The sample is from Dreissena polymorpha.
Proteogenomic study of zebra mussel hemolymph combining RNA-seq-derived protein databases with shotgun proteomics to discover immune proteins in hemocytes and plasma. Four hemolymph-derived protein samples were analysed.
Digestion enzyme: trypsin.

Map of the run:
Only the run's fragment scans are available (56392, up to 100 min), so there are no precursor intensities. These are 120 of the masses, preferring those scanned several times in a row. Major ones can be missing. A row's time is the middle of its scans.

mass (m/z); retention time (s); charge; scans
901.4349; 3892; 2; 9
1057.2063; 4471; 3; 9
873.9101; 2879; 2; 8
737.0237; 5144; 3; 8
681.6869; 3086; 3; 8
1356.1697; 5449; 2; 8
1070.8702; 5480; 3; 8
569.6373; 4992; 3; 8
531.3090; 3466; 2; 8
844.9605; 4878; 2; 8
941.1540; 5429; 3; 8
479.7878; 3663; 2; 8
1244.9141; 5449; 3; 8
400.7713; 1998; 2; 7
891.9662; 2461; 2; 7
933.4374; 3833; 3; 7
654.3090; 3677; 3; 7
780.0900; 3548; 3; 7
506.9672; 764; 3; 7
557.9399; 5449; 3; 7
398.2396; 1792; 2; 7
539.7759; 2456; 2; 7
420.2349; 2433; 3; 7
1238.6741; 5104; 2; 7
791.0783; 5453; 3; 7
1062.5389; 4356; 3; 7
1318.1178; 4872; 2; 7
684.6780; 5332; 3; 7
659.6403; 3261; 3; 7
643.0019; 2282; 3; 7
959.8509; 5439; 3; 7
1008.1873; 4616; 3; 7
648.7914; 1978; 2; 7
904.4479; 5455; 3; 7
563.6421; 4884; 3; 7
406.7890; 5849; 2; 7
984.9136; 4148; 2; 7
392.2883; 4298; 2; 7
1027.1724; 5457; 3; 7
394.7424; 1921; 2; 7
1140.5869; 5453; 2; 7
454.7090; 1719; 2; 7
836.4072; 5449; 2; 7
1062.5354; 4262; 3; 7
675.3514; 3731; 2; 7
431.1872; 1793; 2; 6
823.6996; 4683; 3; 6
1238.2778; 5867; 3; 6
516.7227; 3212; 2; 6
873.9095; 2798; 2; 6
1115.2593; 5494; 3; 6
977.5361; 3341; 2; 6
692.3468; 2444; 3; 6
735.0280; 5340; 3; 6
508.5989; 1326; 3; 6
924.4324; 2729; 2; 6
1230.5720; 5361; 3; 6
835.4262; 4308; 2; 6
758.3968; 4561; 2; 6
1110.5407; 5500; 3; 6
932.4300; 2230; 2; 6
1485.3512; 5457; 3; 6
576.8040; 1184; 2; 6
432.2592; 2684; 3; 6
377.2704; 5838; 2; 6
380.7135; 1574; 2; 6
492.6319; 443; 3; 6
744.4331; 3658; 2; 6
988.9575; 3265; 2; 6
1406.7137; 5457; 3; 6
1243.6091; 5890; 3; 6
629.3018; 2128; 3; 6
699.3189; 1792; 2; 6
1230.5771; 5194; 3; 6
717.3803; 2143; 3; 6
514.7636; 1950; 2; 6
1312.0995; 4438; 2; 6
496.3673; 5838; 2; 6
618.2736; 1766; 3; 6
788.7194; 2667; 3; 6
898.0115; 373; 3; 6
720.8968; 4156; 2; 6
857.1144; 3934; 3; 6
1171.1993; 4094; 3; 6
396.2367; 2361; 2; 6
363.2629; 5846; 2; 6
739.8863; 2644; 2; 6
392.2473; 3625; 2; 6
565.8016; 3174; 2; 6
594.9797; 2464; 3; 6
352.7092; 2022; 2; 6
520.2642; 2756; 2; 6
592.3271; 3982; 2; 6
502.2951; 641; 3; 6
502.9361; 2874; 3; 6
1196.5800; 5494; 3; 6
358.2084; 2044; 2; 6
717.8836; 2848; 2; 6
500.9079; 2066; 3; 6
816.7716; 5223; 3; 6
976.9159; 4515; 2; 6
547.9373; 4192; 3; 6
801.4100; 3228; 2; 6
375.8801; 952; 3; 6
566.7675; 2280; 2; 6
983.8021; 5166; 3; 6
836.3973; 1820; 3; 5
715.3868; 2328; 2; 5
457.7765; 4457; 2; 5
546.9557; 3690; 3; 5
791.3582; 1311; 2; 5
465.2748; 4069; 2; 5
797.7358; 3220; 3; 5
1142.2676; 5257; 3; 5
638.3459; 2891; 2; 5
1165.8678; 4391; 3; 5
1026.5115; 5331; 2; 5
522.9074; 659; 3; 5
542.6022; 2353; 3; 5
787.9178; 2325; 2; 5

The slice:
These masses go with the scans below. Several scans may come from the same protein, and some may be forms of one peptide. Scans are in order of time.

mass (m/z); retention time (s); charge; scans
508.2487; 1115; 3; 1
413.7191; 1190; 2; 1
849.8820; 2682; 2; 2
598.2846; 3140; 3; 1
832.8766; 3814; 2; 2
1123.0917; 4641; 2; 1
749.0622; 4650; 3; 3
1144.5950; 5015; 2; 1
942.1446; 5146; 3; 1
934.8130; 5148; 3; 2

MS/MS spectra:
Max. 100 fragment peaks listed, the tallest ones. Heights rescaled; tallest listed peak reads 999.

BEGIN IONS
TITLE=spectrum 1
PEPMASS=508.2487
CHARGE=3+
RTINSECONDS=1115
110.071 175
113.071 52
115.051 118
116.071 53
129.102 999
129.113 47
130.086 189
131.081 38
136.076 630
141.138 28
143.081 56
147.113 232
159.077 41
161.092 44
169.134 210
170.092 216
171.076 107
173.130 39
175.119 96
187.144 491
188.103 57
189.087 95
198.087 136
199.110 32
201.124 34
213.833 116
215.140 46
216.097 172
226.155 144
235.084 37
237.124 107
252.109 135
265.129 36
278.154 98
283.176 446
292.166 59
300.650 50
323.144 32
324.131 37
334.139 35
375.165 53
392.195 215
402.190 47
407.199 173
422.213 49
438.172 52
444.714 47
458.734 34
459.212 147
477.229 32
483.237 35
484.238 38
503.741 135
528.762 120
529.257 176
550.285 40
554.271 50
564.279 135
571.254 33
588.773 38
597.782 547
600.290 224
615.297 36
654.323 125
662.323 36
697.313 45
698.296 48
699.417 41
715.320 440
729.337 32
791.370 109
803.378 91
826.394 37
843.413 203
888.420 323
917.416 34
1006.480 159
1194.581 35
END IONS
Putative peptide: GGTISTYKDAHNMK
Confidence in the match: confident
Source protein: Tr-type G domain-containing protein (DPMN_107685, A0A9D4K7C8)
Ion assignments: 110.071 [immonium H] | 115.051 [b2] | 129.102 [y1-H2O] | 130.086 [y1-NH3] | 131.081 [internal-GT-CO] | 136.076 [immonium Y] | 147.113 [y1] | 159.077 [internal-GT] | 161.092 [internal-ST-CO] | 171.076 [internal-ST-H2O] | 173.130 [internal-IS-CO] | 187.144 [internal-TI-CO] | 188.103 [a3] | 189.087 [internal-ST] | 198.087 [b3-H2O] | 201.124 [internal-IS] | 215.140 [internal-TI] | 216.097 [b3] | 252.109 [internal-HN] | 265.129 [y4^2+] | 278.154 [y2] | 292.166 [internal-YK] | 300.650 [y5^2+] | 323.144 [internal-AHN] | 324.131 [internal-DAH] | 375.165 [y3-NH3] | 392.195 [y3] | 422.213 [y7^2+] | 438.172 [internal-DAHN] | 503.741 [y8^2+] | 529.257 [y4] | 554.271 [y9^2+] | 588.773 [y10-H2O^2+] | 597.782 [y10^2+] | 600.290 [y5] | 654.323 [y11^2+] | 662.323 [b7-H2O] | 697.313 [y6-H2O] | 698.296 [y6-NH3] | 715.320 [y6] | 826.394 [y7-NH3] | 843.413 [y7] | 1006.480 [y8]

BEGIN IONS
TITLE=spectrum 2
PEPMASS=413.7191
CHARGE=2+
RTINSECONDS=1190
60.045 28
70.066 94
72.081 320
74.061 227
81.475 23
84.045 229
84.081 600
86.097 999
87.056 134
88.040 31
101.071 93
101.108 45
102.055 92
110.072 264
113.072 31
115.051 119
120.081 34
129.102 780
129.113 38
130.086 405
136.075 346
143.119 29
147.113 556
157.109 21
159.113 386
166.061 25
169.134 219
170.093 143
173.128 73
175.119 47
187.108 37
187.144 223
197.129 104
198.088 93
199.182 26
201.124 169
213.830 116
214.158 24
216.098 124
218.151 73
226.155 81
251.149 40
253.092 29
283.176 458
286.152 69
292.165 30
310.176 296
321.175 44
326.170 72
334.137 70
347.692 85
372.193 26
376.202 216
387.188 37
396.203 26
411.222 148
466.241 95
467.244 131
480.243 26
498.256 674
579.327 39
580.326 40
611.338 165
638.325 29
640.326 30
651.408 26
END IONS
Against scan 1, the neutral mass is about 696.30 Da lighter. Shared peaks include scan 1's b2, b3 and y1. Shifted by that mass: scan 1's y8 to 310.176 (y2 here).
Putative peptide: GGTISTYK
Confidence in the match: confident
Source protein: Tr-type G domain-containing protein (DPMN_107685, A0A9D4K7C8)
Ion assignments: 60.045 [immonium S] | 74.061 [immonium T] | 84.081 [immonium K-NH3] | 86.097 [immonium L/I] | 87.056 [a2] | 101.108 [immonium K] | 115.051 [b2] | 129.102 [y1-H2O] | 130.086 [y1-NH3] | 136.075 [immonium Y] | 147.113 [y1] | 173.128 [internal-IS-CO] | 198.088 [b3-H2O] | 201.124 [internal-IS] | 216.098 [b3] | 292.165 [y2-H2O] | 310.176 [y2] | 347.692 [y6-H2O^2+] | 376.202 [y7-H2O^2+] | 411.222 [y3] | 480.243 [y4-H2O] | 498.256 [y4] | 611.338 [y5]

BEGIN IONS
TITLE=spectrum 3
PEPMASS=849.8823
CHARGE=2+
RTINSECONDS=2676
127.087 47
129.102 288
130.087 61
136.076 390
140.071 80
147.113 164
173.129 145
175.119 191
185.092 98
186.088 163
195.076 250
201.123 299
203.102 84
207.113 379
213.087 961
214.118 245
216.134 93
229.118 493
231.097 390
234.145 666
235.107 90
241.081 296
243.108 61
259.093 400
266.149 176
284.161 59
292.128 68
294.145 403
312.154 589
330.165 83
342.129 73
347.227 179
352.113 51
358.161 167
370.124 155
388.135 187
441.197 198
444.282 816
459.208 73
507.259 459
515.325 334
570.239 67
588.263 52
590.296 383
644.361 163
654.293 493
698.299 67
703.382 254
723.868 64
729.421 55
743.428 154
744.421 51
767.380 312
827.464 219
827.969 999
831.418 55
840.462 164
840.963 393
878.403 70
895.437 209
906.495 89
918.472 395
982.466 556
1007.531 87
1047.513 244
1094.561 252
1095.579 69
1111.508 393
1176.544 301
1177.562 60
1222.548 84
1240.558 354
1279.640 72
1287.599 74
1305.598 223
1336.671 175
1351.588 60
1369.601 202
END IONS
Putative peptide: ETVEEESQIM(+15.99)C(+57.02)LSK
Confidence in the match: confident
Source protein: Tr-type G domain-containing protein (DPMN_107685, A0A9D4K7C8)
Ion assignments: 129.102 [y1-H2O] | 130.087 [y1-NH3] | 147.113 [y1] | 203.102 [a2] | 213.087 [b2-H2O] | 216.134 [y2-H2O] | 231.097 [b2] | 234.145 [y2] | 312.154 [b3-H2O] | 330.165 [b3] | 347.227 [y3] | 358.161 [internal-VEE] | 370.124 [internal-EEE-H2O] | 388.135 [internal-EEE] | 441.197 [b4-H2O] | 459.208 [b4] | 507.259 [y4] | 570.239 [b5-H2O] | 590.296 [y5-CH4SO] | 654.293 [y5] | 703.382 [y6-CH4SO] | 767.380 [y6] | 878.403 [y7-NH3] | 895.437 [y7] | 918.472 [y8-CH4SO] | 982.466 [y8] | 1047.513 [y9-CH4SO] | 1111.508 [y9] | 1222.548 [y10-H2O] | 1240.558 [y10] | 1305.598 [y11-CH4SO] | 1351.588 [y11-H2O] | 1369.601 [y11]
Another precursor seems to contribute: AYQGGQSTYVEAPLSK (2+, m/z 849.92): 235.107 [b2] | 444.282 [y4] | 644.361 [y6] | 743.428 [y7] | 906.495 [y8] | 1336.671 [y13]

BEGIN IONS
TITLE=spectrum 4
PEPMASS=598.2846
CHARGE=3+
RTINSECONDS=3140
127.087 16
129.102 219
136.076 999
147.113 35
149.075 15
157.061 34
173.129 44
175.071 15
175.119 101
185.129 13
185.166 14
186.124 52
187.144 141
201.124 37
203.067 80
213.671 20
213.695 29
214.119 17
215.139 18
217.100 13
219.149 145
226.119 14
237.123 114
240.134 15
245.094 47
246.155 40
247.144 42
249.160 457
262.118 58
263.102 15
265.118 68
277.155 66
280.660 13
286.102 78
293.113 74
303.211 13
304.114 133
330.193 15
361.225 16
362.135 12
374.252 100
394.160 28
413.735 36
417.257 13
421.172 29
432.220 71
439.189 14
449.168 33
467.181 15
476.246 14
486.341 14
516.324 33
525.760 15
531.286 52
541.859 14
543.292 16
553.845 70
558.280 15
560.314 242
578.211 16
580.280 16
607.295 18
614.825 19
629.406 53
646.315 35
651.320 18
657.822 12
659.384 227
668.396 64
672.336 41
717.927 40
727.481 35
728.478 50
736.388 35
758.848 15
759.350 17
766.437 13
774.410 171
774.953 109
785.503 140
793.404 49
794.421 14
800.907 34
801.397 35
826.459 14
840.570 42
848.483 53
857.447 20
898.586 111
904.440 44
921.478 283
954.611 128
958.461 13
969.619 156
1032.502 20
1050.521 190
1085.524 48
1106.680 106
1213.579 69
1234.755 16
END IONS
Putative peptide: YLSDTYEFDVGEARK
Confidence in the match: confident
Source protein: Tr-type G domain-containing protein (DPMN_107685, A0A9D4K7C8)
Ion assignments: 129.102 [y1-H2O] | 136.076 [immonium Y] | 147.113 [y1] | 173.129 [internal-LS-CO] | 175.071 [internal-SD-CO] | 201.124 [internal-LS] | 203.067 [internal-SD] | 237.123 [internal-TY-CO] | 249.160 [a2] | 263.102 [internal-FD] | 265.118 [internal-TY] | 277.155 [b2] | 280.660 [y5^2+] | 286.102 [internal-SDT-H2O] | 293.113 [internal-YE] | 303.211 [y2] | 304.114 [internal-SDT] | 330.193 [y6^2+] | 374.252 [y3] | 394.160 [internal-TYE] | 525.760 [y9^2+] | 543.292 [y5-NH3] | 560.314 [y5] | 607.295 [y10^2+] | 657.822 [y11^2+] | 659.384 [y6] | 758.848 [y13^2+] | 759.350 [y13^2+ 13C] | 774.410 [y7] | 904.440 [y8-NH3] | 921.478 [y8] | 1032.502 [y9-H2O] | 1050.521 [y9] | 1213.579 [y10]
Another precursor seems to contribute: VFNVTQHALGVIVNKR (3+, m/z 599.01): 175.119 [y1] | 247.144 [b2] | 417.257 [y3] | 516.324 [y4] | 629.406 [y5] | 728.478 [y6] | 785.503 [y7] | 898.586 [y8] | 969.619 [y9] | 1106.680 [y10]

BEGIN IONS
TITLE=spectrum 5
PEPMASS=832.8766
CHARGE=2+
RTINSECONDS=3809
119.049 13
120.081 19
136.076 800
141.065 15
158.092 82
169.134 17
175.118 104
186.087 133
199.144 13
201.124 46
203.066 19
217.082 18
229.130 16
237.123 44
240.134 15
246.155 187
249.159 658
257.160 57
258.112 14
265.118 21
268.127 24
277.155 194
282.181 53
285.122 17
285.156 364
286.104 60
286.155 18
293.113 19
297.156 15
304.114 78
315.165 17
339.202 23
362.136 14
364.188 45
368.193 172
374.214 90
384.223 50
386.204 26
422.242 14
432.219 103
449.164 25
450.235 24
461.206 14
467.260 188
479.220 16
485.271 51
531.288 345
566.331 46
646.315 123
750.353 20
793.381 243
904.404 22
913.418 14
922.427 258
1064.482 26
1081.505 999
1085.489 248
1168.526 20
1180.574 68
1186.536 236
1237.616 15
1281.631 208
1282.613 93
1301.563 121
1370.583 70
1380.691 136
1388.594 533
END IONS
Compared with scan 4, this peptide measures about 128.09 Da lighter. The peaks in common include scan 4's b2. Shifted by that mass: scan 4's y2 to 175.118 (y1 here), y3 to 246.155 (y2 here), y5 to 432.219 (y4 here), y6 to 531.288 (y5 here), y7 to 646.315 (y6 here).
Putative peptide: YLSDTYEFDVGEAR
Confidence in the match: confident
Source protein: Tr-type G domain-containing protein (DPMN_107685, A0A9D4K7C8)
Ion assignments: 120.081 [immonium F] | 136.076 [immonium Y] | 158.092 [y1-NH3] | 175.118 [y1] | 201.124 [internal-LS] | 203.066 [internal-SD] | 217.082 [internal-DT] | 229.130 [y2-NH3] | 237.123 [internal-TY-CO] | 246.155 [y2] | 249.159 [a2] | 265.118 [internal-TY] | 277.155 [b2] | 286.104 [internal-SDT-H2O] | 293.113 [internal-YE] | 304.114 [internal-SDT] | 364.188 [b3] | 432.219 [y4] | 461.206 [b4-H2O] | 531.288 [y5] | 646.315 [y6] | 793.381 [y7] | 922.427 [y8] | 1085.489 [y9] | 1168.526 [y10-H2O] | 1186.536 [y10] | 1301.563 [y11] | 1370.583 [y12-H2O] | 1388.594 [y12]
Another precursor seems to contribute: NAVVTVPAYFNDAQR (2+, m/z 832.92): 186.087 [b2] | 285.156 [b3] | 374.214 [y3] | 384.223 [b4] | 485.271 [b5] | 750.353 [y6] | 913.418 [y7] | 1081.505 [y9] | 1180.574 [y10] | 1380.691 [y12]

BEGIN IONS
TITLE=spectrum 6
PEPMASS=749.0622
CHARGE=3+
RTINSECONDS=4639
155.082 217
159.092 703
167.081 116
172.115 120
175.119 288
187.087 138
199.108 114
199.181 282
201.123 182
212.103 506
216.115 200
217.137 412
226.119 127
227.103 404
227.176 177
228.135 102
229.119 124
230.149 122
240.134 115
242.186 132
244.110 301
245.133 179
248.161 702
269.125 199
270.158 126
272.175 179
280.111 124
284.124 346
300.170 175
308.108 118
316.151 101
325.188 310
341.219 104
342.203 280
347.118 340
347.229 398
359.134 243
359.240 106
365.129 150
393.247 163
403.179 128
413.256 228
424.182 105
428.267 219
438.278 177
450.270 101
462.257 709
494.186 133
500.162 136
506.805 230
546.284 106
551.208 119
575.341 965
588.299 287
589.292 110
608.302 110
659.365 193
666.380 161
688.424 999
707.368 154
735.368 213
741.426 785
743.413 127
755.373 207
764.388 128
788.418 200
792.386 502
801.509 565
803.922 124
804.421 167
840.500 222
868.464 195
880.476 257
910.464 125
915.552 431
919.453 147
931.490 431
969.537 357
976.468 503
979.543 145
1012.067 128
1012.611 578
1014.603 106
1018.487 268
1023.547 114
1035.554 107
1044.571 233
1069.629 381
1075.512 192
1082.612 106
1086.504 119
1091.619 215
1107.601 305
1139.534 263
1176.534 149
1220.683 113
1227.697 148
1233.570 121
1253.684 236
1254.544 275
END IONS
Putative peptide: KIWC(+57.02)FGPEGTGPNLLIDVTK
Confidence in the match: confident
Source protein: Tr-type G domain-containing protein (DPMN_107685, A0A9D4K7C8)
Ion assignments: 159.092 [immonium W] | 230.149 [y2-H2O] | 242.186 [b2] | 248.161 [y2] | 269.125 [internal-GPN] | 284.124 [internal-GPE] | 316.151 [internal-DVT] | 325.188 [internal-PNL] | 341.219 [internal-NLL] | 342.203 [internal-LID] | 347.229 [y3] | 365.129 [internal-C(+57.02)FG] | 428.267 [b3] | 462.257 [y4] | 494.186 [internal-WC(+57.02)F] | 506.805 [y9^2+] | 551.208 [internal-WC(+57.02)FG] | 575.341 [y5] | 588.299 [b4] | 666.380 [internal-PNLLID] | 688.424 [y6] | 707.368 [a5] | 735.368 [b5] | 764.388 [a6] | 792.386 [b6] | 801.509 [y7] | 915.552 [y8] | 1012.611 [y9] | 1018.487 [b8] | 1069.629 [y10] | 1075.512 [b9] | 1227.697 [y12] | 1233.570 [b11]

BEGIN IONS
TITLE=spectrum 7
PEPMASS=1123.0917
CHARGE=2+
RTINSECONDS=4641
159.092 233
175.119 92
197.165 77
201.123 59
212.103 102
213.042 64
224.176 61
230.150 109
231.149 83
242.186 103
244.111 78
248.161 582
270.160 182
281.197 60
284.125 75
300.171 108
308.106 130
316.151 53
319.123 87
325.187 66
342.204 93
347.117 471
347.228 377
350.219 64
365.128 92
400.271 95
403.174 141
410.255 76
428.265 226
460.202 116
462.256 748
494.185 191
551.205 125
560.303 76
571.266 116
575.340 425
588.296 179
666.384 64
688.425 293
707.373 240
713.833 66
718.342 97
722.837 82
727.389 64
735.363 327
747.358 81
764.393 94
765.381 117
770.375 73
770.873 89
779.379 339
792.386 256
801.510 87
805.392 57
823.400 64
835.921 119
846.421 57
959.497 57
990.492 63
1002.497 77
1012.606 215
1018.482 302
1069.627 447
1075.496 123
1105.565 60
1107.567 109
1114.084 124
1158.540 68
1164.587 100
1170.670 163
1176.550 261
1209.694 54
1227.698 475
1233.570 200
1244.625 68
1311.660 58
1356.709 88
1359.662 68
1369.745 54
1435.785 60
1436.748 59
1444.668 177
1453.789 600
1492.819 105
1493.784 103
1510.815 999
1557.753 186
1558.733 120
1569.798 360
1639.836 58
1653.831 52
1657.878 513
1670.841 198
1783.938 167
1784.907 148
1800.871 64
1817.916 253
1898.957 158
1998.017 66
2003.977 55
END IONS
Same neutral mass as scan 6, at another charge and at about the same time. The peaks in common include that scan's y3, y4, y5, y6, y7, y9, y10 and y12.
Putative peptide: KIWC(+57.02)FGPEGTGPNLLIDVTK
Confidence in the match: confident
Source protein: Tr-type G domain-containing protein (DPMN_107685, A0A9D4K7C8)
Ion assignments: 159.092 [immonium W] | 201.123 [internal-VT] | 212.103 [internal-PN] | 224.176 [b2-H2O] | 230.150 [y2-H2O] | 242.186 [b2] | 248.161 [y2] | 284.125 [internal-GPE] | 300.171 [internal-IW] | 308.106 [internal-C(+57.02)F] | 316.151 [internal-DVT] | 319.123 [internal-WC(+57.02)-CO] | 325.187 [internal-PNL] | 342.204 [internal-LID] | 347.117 [internal-WC(+57.02)] | 347.228 [y3] | 365.128 [internal-C(+57.02)FG] | 400.271 [a3] | 410.255 [b3-H2O] | 428.265 [b3] | 460.202 [internal-IWC(+57.02)] | 462.256 [y4] | 494.185 [internal-WC(+57.02)F] | 551.205 [internal-WC(+57.02)FG] | 560.303 [a4] | 571.266 [b4-NH3] | 575.340 [y5] | 588.296 [b4] | 666.384 [internal-PNLLID] | 688.425 [y6] | 707.373 [a5] | 713.833 [b13-H2O^2+] | 718.342 [b5-NH3] | 722.837 [b13^2+] | 735.363 [b5] | 764.393 [a6] | 770.375 [b14-H2O^2+] | 770.873 [b14-NH3^2+] | 779.379 [b14^2+] | 792.386 [b6] | 801.510 [y7] | 835.921 [b15^2+] | 990.492 [a8] | 1002.497 [y18^2+] | 1012.606 [y9] | 1018.482 [b8] | 1069.627 [y10] | 1075.496 [b9] | 1114.084 [precursor-H2O^2+] | 1158.540 [b10-H2O] | 1170.670 [y11] | 1176.550 [b10] | 1209.694 [y12-H2O] | 1227.698 [y12] | 1233.570 [b11] | 1435.785 [y14-H2O] | 1444.668 [b13] | 1453.789 [y14] | 1493.784 [y15-NH3] | 1510.815 [y15] | 1557.753 [b14] | 1657.878 [y16] | 1670.841 [b15] | 1800.871 [y17-NH3] | 1817.916 [y17] | 1898.957 [b17] | 1998.017 [b18] | 2003.977 [y18]

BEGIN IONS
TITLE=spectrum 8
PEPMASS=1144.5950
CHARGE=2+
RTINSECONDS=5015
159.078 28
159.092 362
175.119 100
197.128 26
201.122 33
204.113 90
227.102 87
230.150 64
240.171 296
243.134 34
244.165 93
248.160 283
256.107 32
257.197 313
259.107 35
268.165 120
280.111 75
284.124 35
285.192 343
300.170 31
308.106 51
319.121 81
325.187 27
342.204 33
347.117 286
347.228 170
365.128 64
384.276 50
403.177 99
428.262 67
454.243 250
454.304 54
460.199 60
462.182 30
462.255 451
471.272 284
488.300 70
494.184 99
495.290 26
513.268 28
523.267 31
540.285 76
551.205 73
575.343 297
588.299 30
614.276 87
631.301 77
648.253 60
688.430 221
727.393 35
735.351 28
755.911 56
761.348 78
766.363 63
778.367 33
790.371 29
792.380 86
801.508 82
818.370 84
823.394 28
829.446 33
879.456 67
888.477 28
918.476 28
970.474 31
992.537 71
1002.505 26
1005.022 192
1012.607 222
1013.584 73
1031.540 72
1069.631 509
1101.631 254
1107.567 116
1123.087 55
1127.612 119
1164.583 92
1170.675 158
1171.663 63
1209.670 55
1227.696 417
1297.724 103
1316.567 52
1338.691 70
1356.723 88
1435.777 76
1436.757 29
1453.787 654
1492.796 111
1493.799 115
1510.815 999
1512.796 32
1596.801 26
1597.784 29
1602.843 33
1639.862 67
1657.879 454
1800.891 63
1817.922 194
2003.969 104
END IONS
Compared with scan 7, this peptide measures about 43.01 Da heavier. Shared peaks include that scan's y11, y12, y14, y15, y16, y17, y18 and y18^2+. Shifted by that mass: scan 7's b2 to 285.192, b3 to 471.272, b4 to 631.301, b5 to 778.367.
Putative peptide: K(+43.01)IWC(+57.02)FGPEGTGPNLLIDVTK
Confidence in the match: probable
Source protein: Tr-type G domain-containing protein (DPMN_107685, A0A9D4K7C8)
Ion assignments: 159.078 [internal-GT] | 159.092 [immonium W] | 201.122 [internal-VT] | 227.102 [internal-PE] | 230.150 [y2-H2O] | 248.160 [y2] | 257.197 [a2] | 268.165 [b2-NH3] | 280.111 [internal-C(+57.02)F-CO] | 284.124 [internal-GPE] | 285.192 [b2] | 300.170 [internal-IW] | 308.106 [internal-C(+57.02)F] | 319.121 [internal-WC(+57.02)-CO] | 325.187 [internal-PNL] | 342.204 [internal-LID] | 347.117 [internal-WC(+57.02)] | 347.228 [y3] | 365.128 [internal-C(+57.02)FG] | 454.243 [b3-NH3] | 454.304 [internal-NLLI] | 460.199 [internal-IWC(+57.02)] | 462.182 [internal-C(+57.02)FGP] | 462.255 [y4] | 471.272 [b3] | 494.184 [internal-WC(+57.02)F] | 551.205 [internal-WC(+57.02)FG] | 575.343 [y5] | 614.276 [b4-NH3] | 631.301 [b4] | 688.430 [y6] | 727.393 [y14^2+] | 755.911 [y15^2+] | 761.348 [b5-NH3] | 778.367 [b5] | 792.380 [b14-NH3^2+] | 801.508 [y7] | 818.370 [b6-NH3] | 829.446 [y16^2+] | 1002.505 [y18^2+] | 1012.607 [y9] | 1069.631 [y10] | 1170.675 [y11] | 1209.670 [y12-H2O] | 1227.696 [y12] | 1356.723 [y13] | 1435.777 [y14-H2O] | 1436.757 [y14-NH3] | 1453.787 [y14] | 1492.796 [y15-H2O] | 1493.799 [y15-NH3] | 1510.815 [y15] | 1639.862 [y16-H2O] | 1657.879 [y16] | 1800.891 [y17-NH3] | 1817.922 [y17] | 2003.969 [y18]

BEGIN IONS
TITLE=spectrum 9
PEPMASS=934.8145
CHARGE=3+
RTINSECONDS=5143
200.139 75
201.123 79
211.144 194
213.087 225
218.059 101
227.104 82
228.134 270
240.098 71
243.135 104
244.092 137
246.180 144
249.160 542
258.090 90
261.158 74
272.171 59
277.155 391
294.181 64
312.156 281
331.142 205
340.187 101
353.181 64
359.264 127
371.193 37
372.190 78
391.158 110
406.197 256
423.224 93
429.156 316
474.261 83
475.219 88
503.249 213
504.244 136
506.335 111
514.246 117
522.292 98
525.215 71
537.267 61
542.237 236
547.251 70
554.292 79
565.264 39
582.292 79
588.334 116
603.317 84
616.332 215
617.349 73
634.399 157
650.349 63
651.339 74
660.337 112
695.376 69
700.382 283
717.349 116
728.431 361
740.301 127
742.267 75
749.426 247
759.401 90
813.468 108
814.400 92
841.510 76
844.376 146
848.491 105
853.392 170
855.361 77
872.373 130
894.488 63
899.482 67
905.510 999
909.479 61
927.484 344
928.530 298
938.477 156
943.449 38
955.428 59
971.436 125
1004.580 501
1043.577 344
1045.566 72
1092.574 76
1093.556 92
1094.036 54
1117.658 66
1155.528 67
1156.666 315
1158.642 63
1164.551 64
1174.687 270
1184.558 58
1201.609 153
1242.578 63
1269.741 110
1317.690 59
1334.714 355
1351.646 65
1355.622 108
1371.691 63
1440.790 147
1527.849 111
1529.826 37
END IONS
Putative peptide: YIEPIPDVPC(+57.02)GNIC(+57.02)GLVGVDQFLVK
Confidence in the match: confident
Source protein: Tr-type G domain-containing protein (DPMN_107685, A0A9D4K7C8)
Ion assignments: 200.139 [internal-NI-CO] | 211.144 [internal-PI] | 213.087 [internal-PD] | 218.059 [internal-C(+57.02)G] | 227.104 [internal-EP] | 228.134 [internal-NI] | 243.135 [internal-IE] | 244.092 [internal-DQ] | 246.180 [y2] | 249.160 [a2] | 258.090 [internal-PC(+57.02)] | 261.158 [internal-FL] | 277.155 [b2] | 312.156 [internal-PDV] | 331.142 [internal-IC(+57.02)G] | 340.187 [internal-IEP] | 359.264 [y3] | 371.193 [internal-VGVD] | 391.158 [internal-DQF] | 406.197 [b3] | 423.224 [internal-PIPD] | 429.156 [internal-PC(+57.02)GN] | 503.249 [b4] | 504.244 [internal-DQFL] | 506.335 [y4] | 522.292 [internal-PIPDV] | 542.237 [internal-PC(+57.02)GNI] | 616.332 [b5] | 634.399 [y5] | 695.376 [b6-H2O] | 749.426 [y6] | 848.491 [y7] | 899.482 [a8] | 905.510 [y8] | 909.479 [b8-H2O] | 927.484 [b8] | 938.477 [y17^2+] | 1004.580 [y9] | 1094.036 [y20^2+] | 1117.658 [y10] | 1156.666 [y11-H2O] | 1174.687 [y11] | 1184.558 [b10] | 1317.690 [y12-NH3] | 1334.714 [y12] | 1355.622 [b12]

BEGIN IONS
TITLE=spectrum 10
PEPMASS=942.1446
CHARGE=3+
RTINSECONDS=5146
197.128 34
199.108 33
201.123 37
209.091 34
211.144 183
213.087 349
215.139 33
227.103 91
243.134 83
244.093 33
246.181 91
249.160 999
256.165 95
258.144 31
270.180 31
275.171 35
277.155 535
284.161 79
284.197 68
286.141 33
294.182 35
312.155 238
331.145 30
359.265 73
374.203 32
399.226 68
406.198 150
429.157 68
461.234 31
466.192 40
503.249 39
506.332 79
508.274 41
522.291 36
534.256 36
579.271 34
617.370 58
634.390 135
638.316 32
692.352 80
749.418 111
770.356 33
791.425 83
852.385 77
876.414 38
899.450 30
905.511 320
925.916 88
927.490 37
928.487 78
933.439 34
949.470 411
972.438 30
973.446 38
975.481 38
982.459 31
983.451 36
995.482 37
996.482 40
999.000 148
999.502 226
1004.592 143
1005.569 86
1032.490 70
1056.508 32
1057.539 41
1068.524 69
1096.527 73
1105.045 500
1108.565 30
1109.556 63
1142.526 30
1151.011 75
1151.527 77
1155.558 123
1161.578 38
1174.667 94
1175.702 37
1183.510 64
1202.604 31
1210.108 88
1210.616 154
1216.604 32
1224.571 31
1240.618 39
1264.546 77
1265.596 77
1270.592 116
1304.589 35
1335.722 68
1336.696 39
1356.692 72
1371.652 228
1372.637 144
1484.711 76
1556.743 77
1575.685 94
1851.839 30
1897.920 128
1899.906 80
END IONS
Putative peptide: unknown

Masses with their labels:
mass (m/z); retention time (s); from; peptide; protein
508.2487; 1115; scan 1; GGTISTYKDAHNMK; Tr-type G domain-containing protein (A0A9D4K7C8)
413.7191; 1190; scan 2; GGTISTYK; Tr-type G domain-containing protein (A0A9D4K7C8)
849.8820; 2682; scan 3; ETVEEESQIM(+15.99)C(+57.02)LSK; Tr-type G domain-containing protein (A0A9D4K7C8)
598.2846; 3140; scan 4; YLSDTYEFDVGEARK; Tr-type G domain-containing protein (A0A9D4K7C8)
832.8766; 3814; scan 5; YLSDTYEFDVGEAR; Tr-type G domain-containing protein (A0A9D4K7C8)
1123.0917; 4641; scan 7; KIWC(+57.02)FGPEGTGPNLLIDVTK; Tr-type G domain-containing protein (A0A9D4K7C8)
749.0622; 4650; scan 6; KIWC(+57.02)FGPEGTGPNLLIDVTK; Tr-type G domain-containing protein (A0A9D4K7C8)
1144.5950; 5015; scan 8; K(+43.01)IWC(+57.02)FGPEGTGPNLLIDVTK; Tr-type G domain-containing protein (A0A9D4K7C8)
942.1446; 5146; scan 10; no label; -
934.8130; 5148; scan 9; YIEPIPDVPC(+57.02)GNIC(+57.02)GLVGVDQFLVK; Tr-type G domain-containing protein (A0A9D4K7C8)

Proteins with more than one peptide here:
- Scans 1, 2, 3, 4, 5, 6, 7, 8 and 9: 7 peptides of Tr-type G domain-containing protein (DPMN_107685, A0A9D4K7C8). These scans cover residues 451-489, 575-588 and 628-661 of its 689 residues.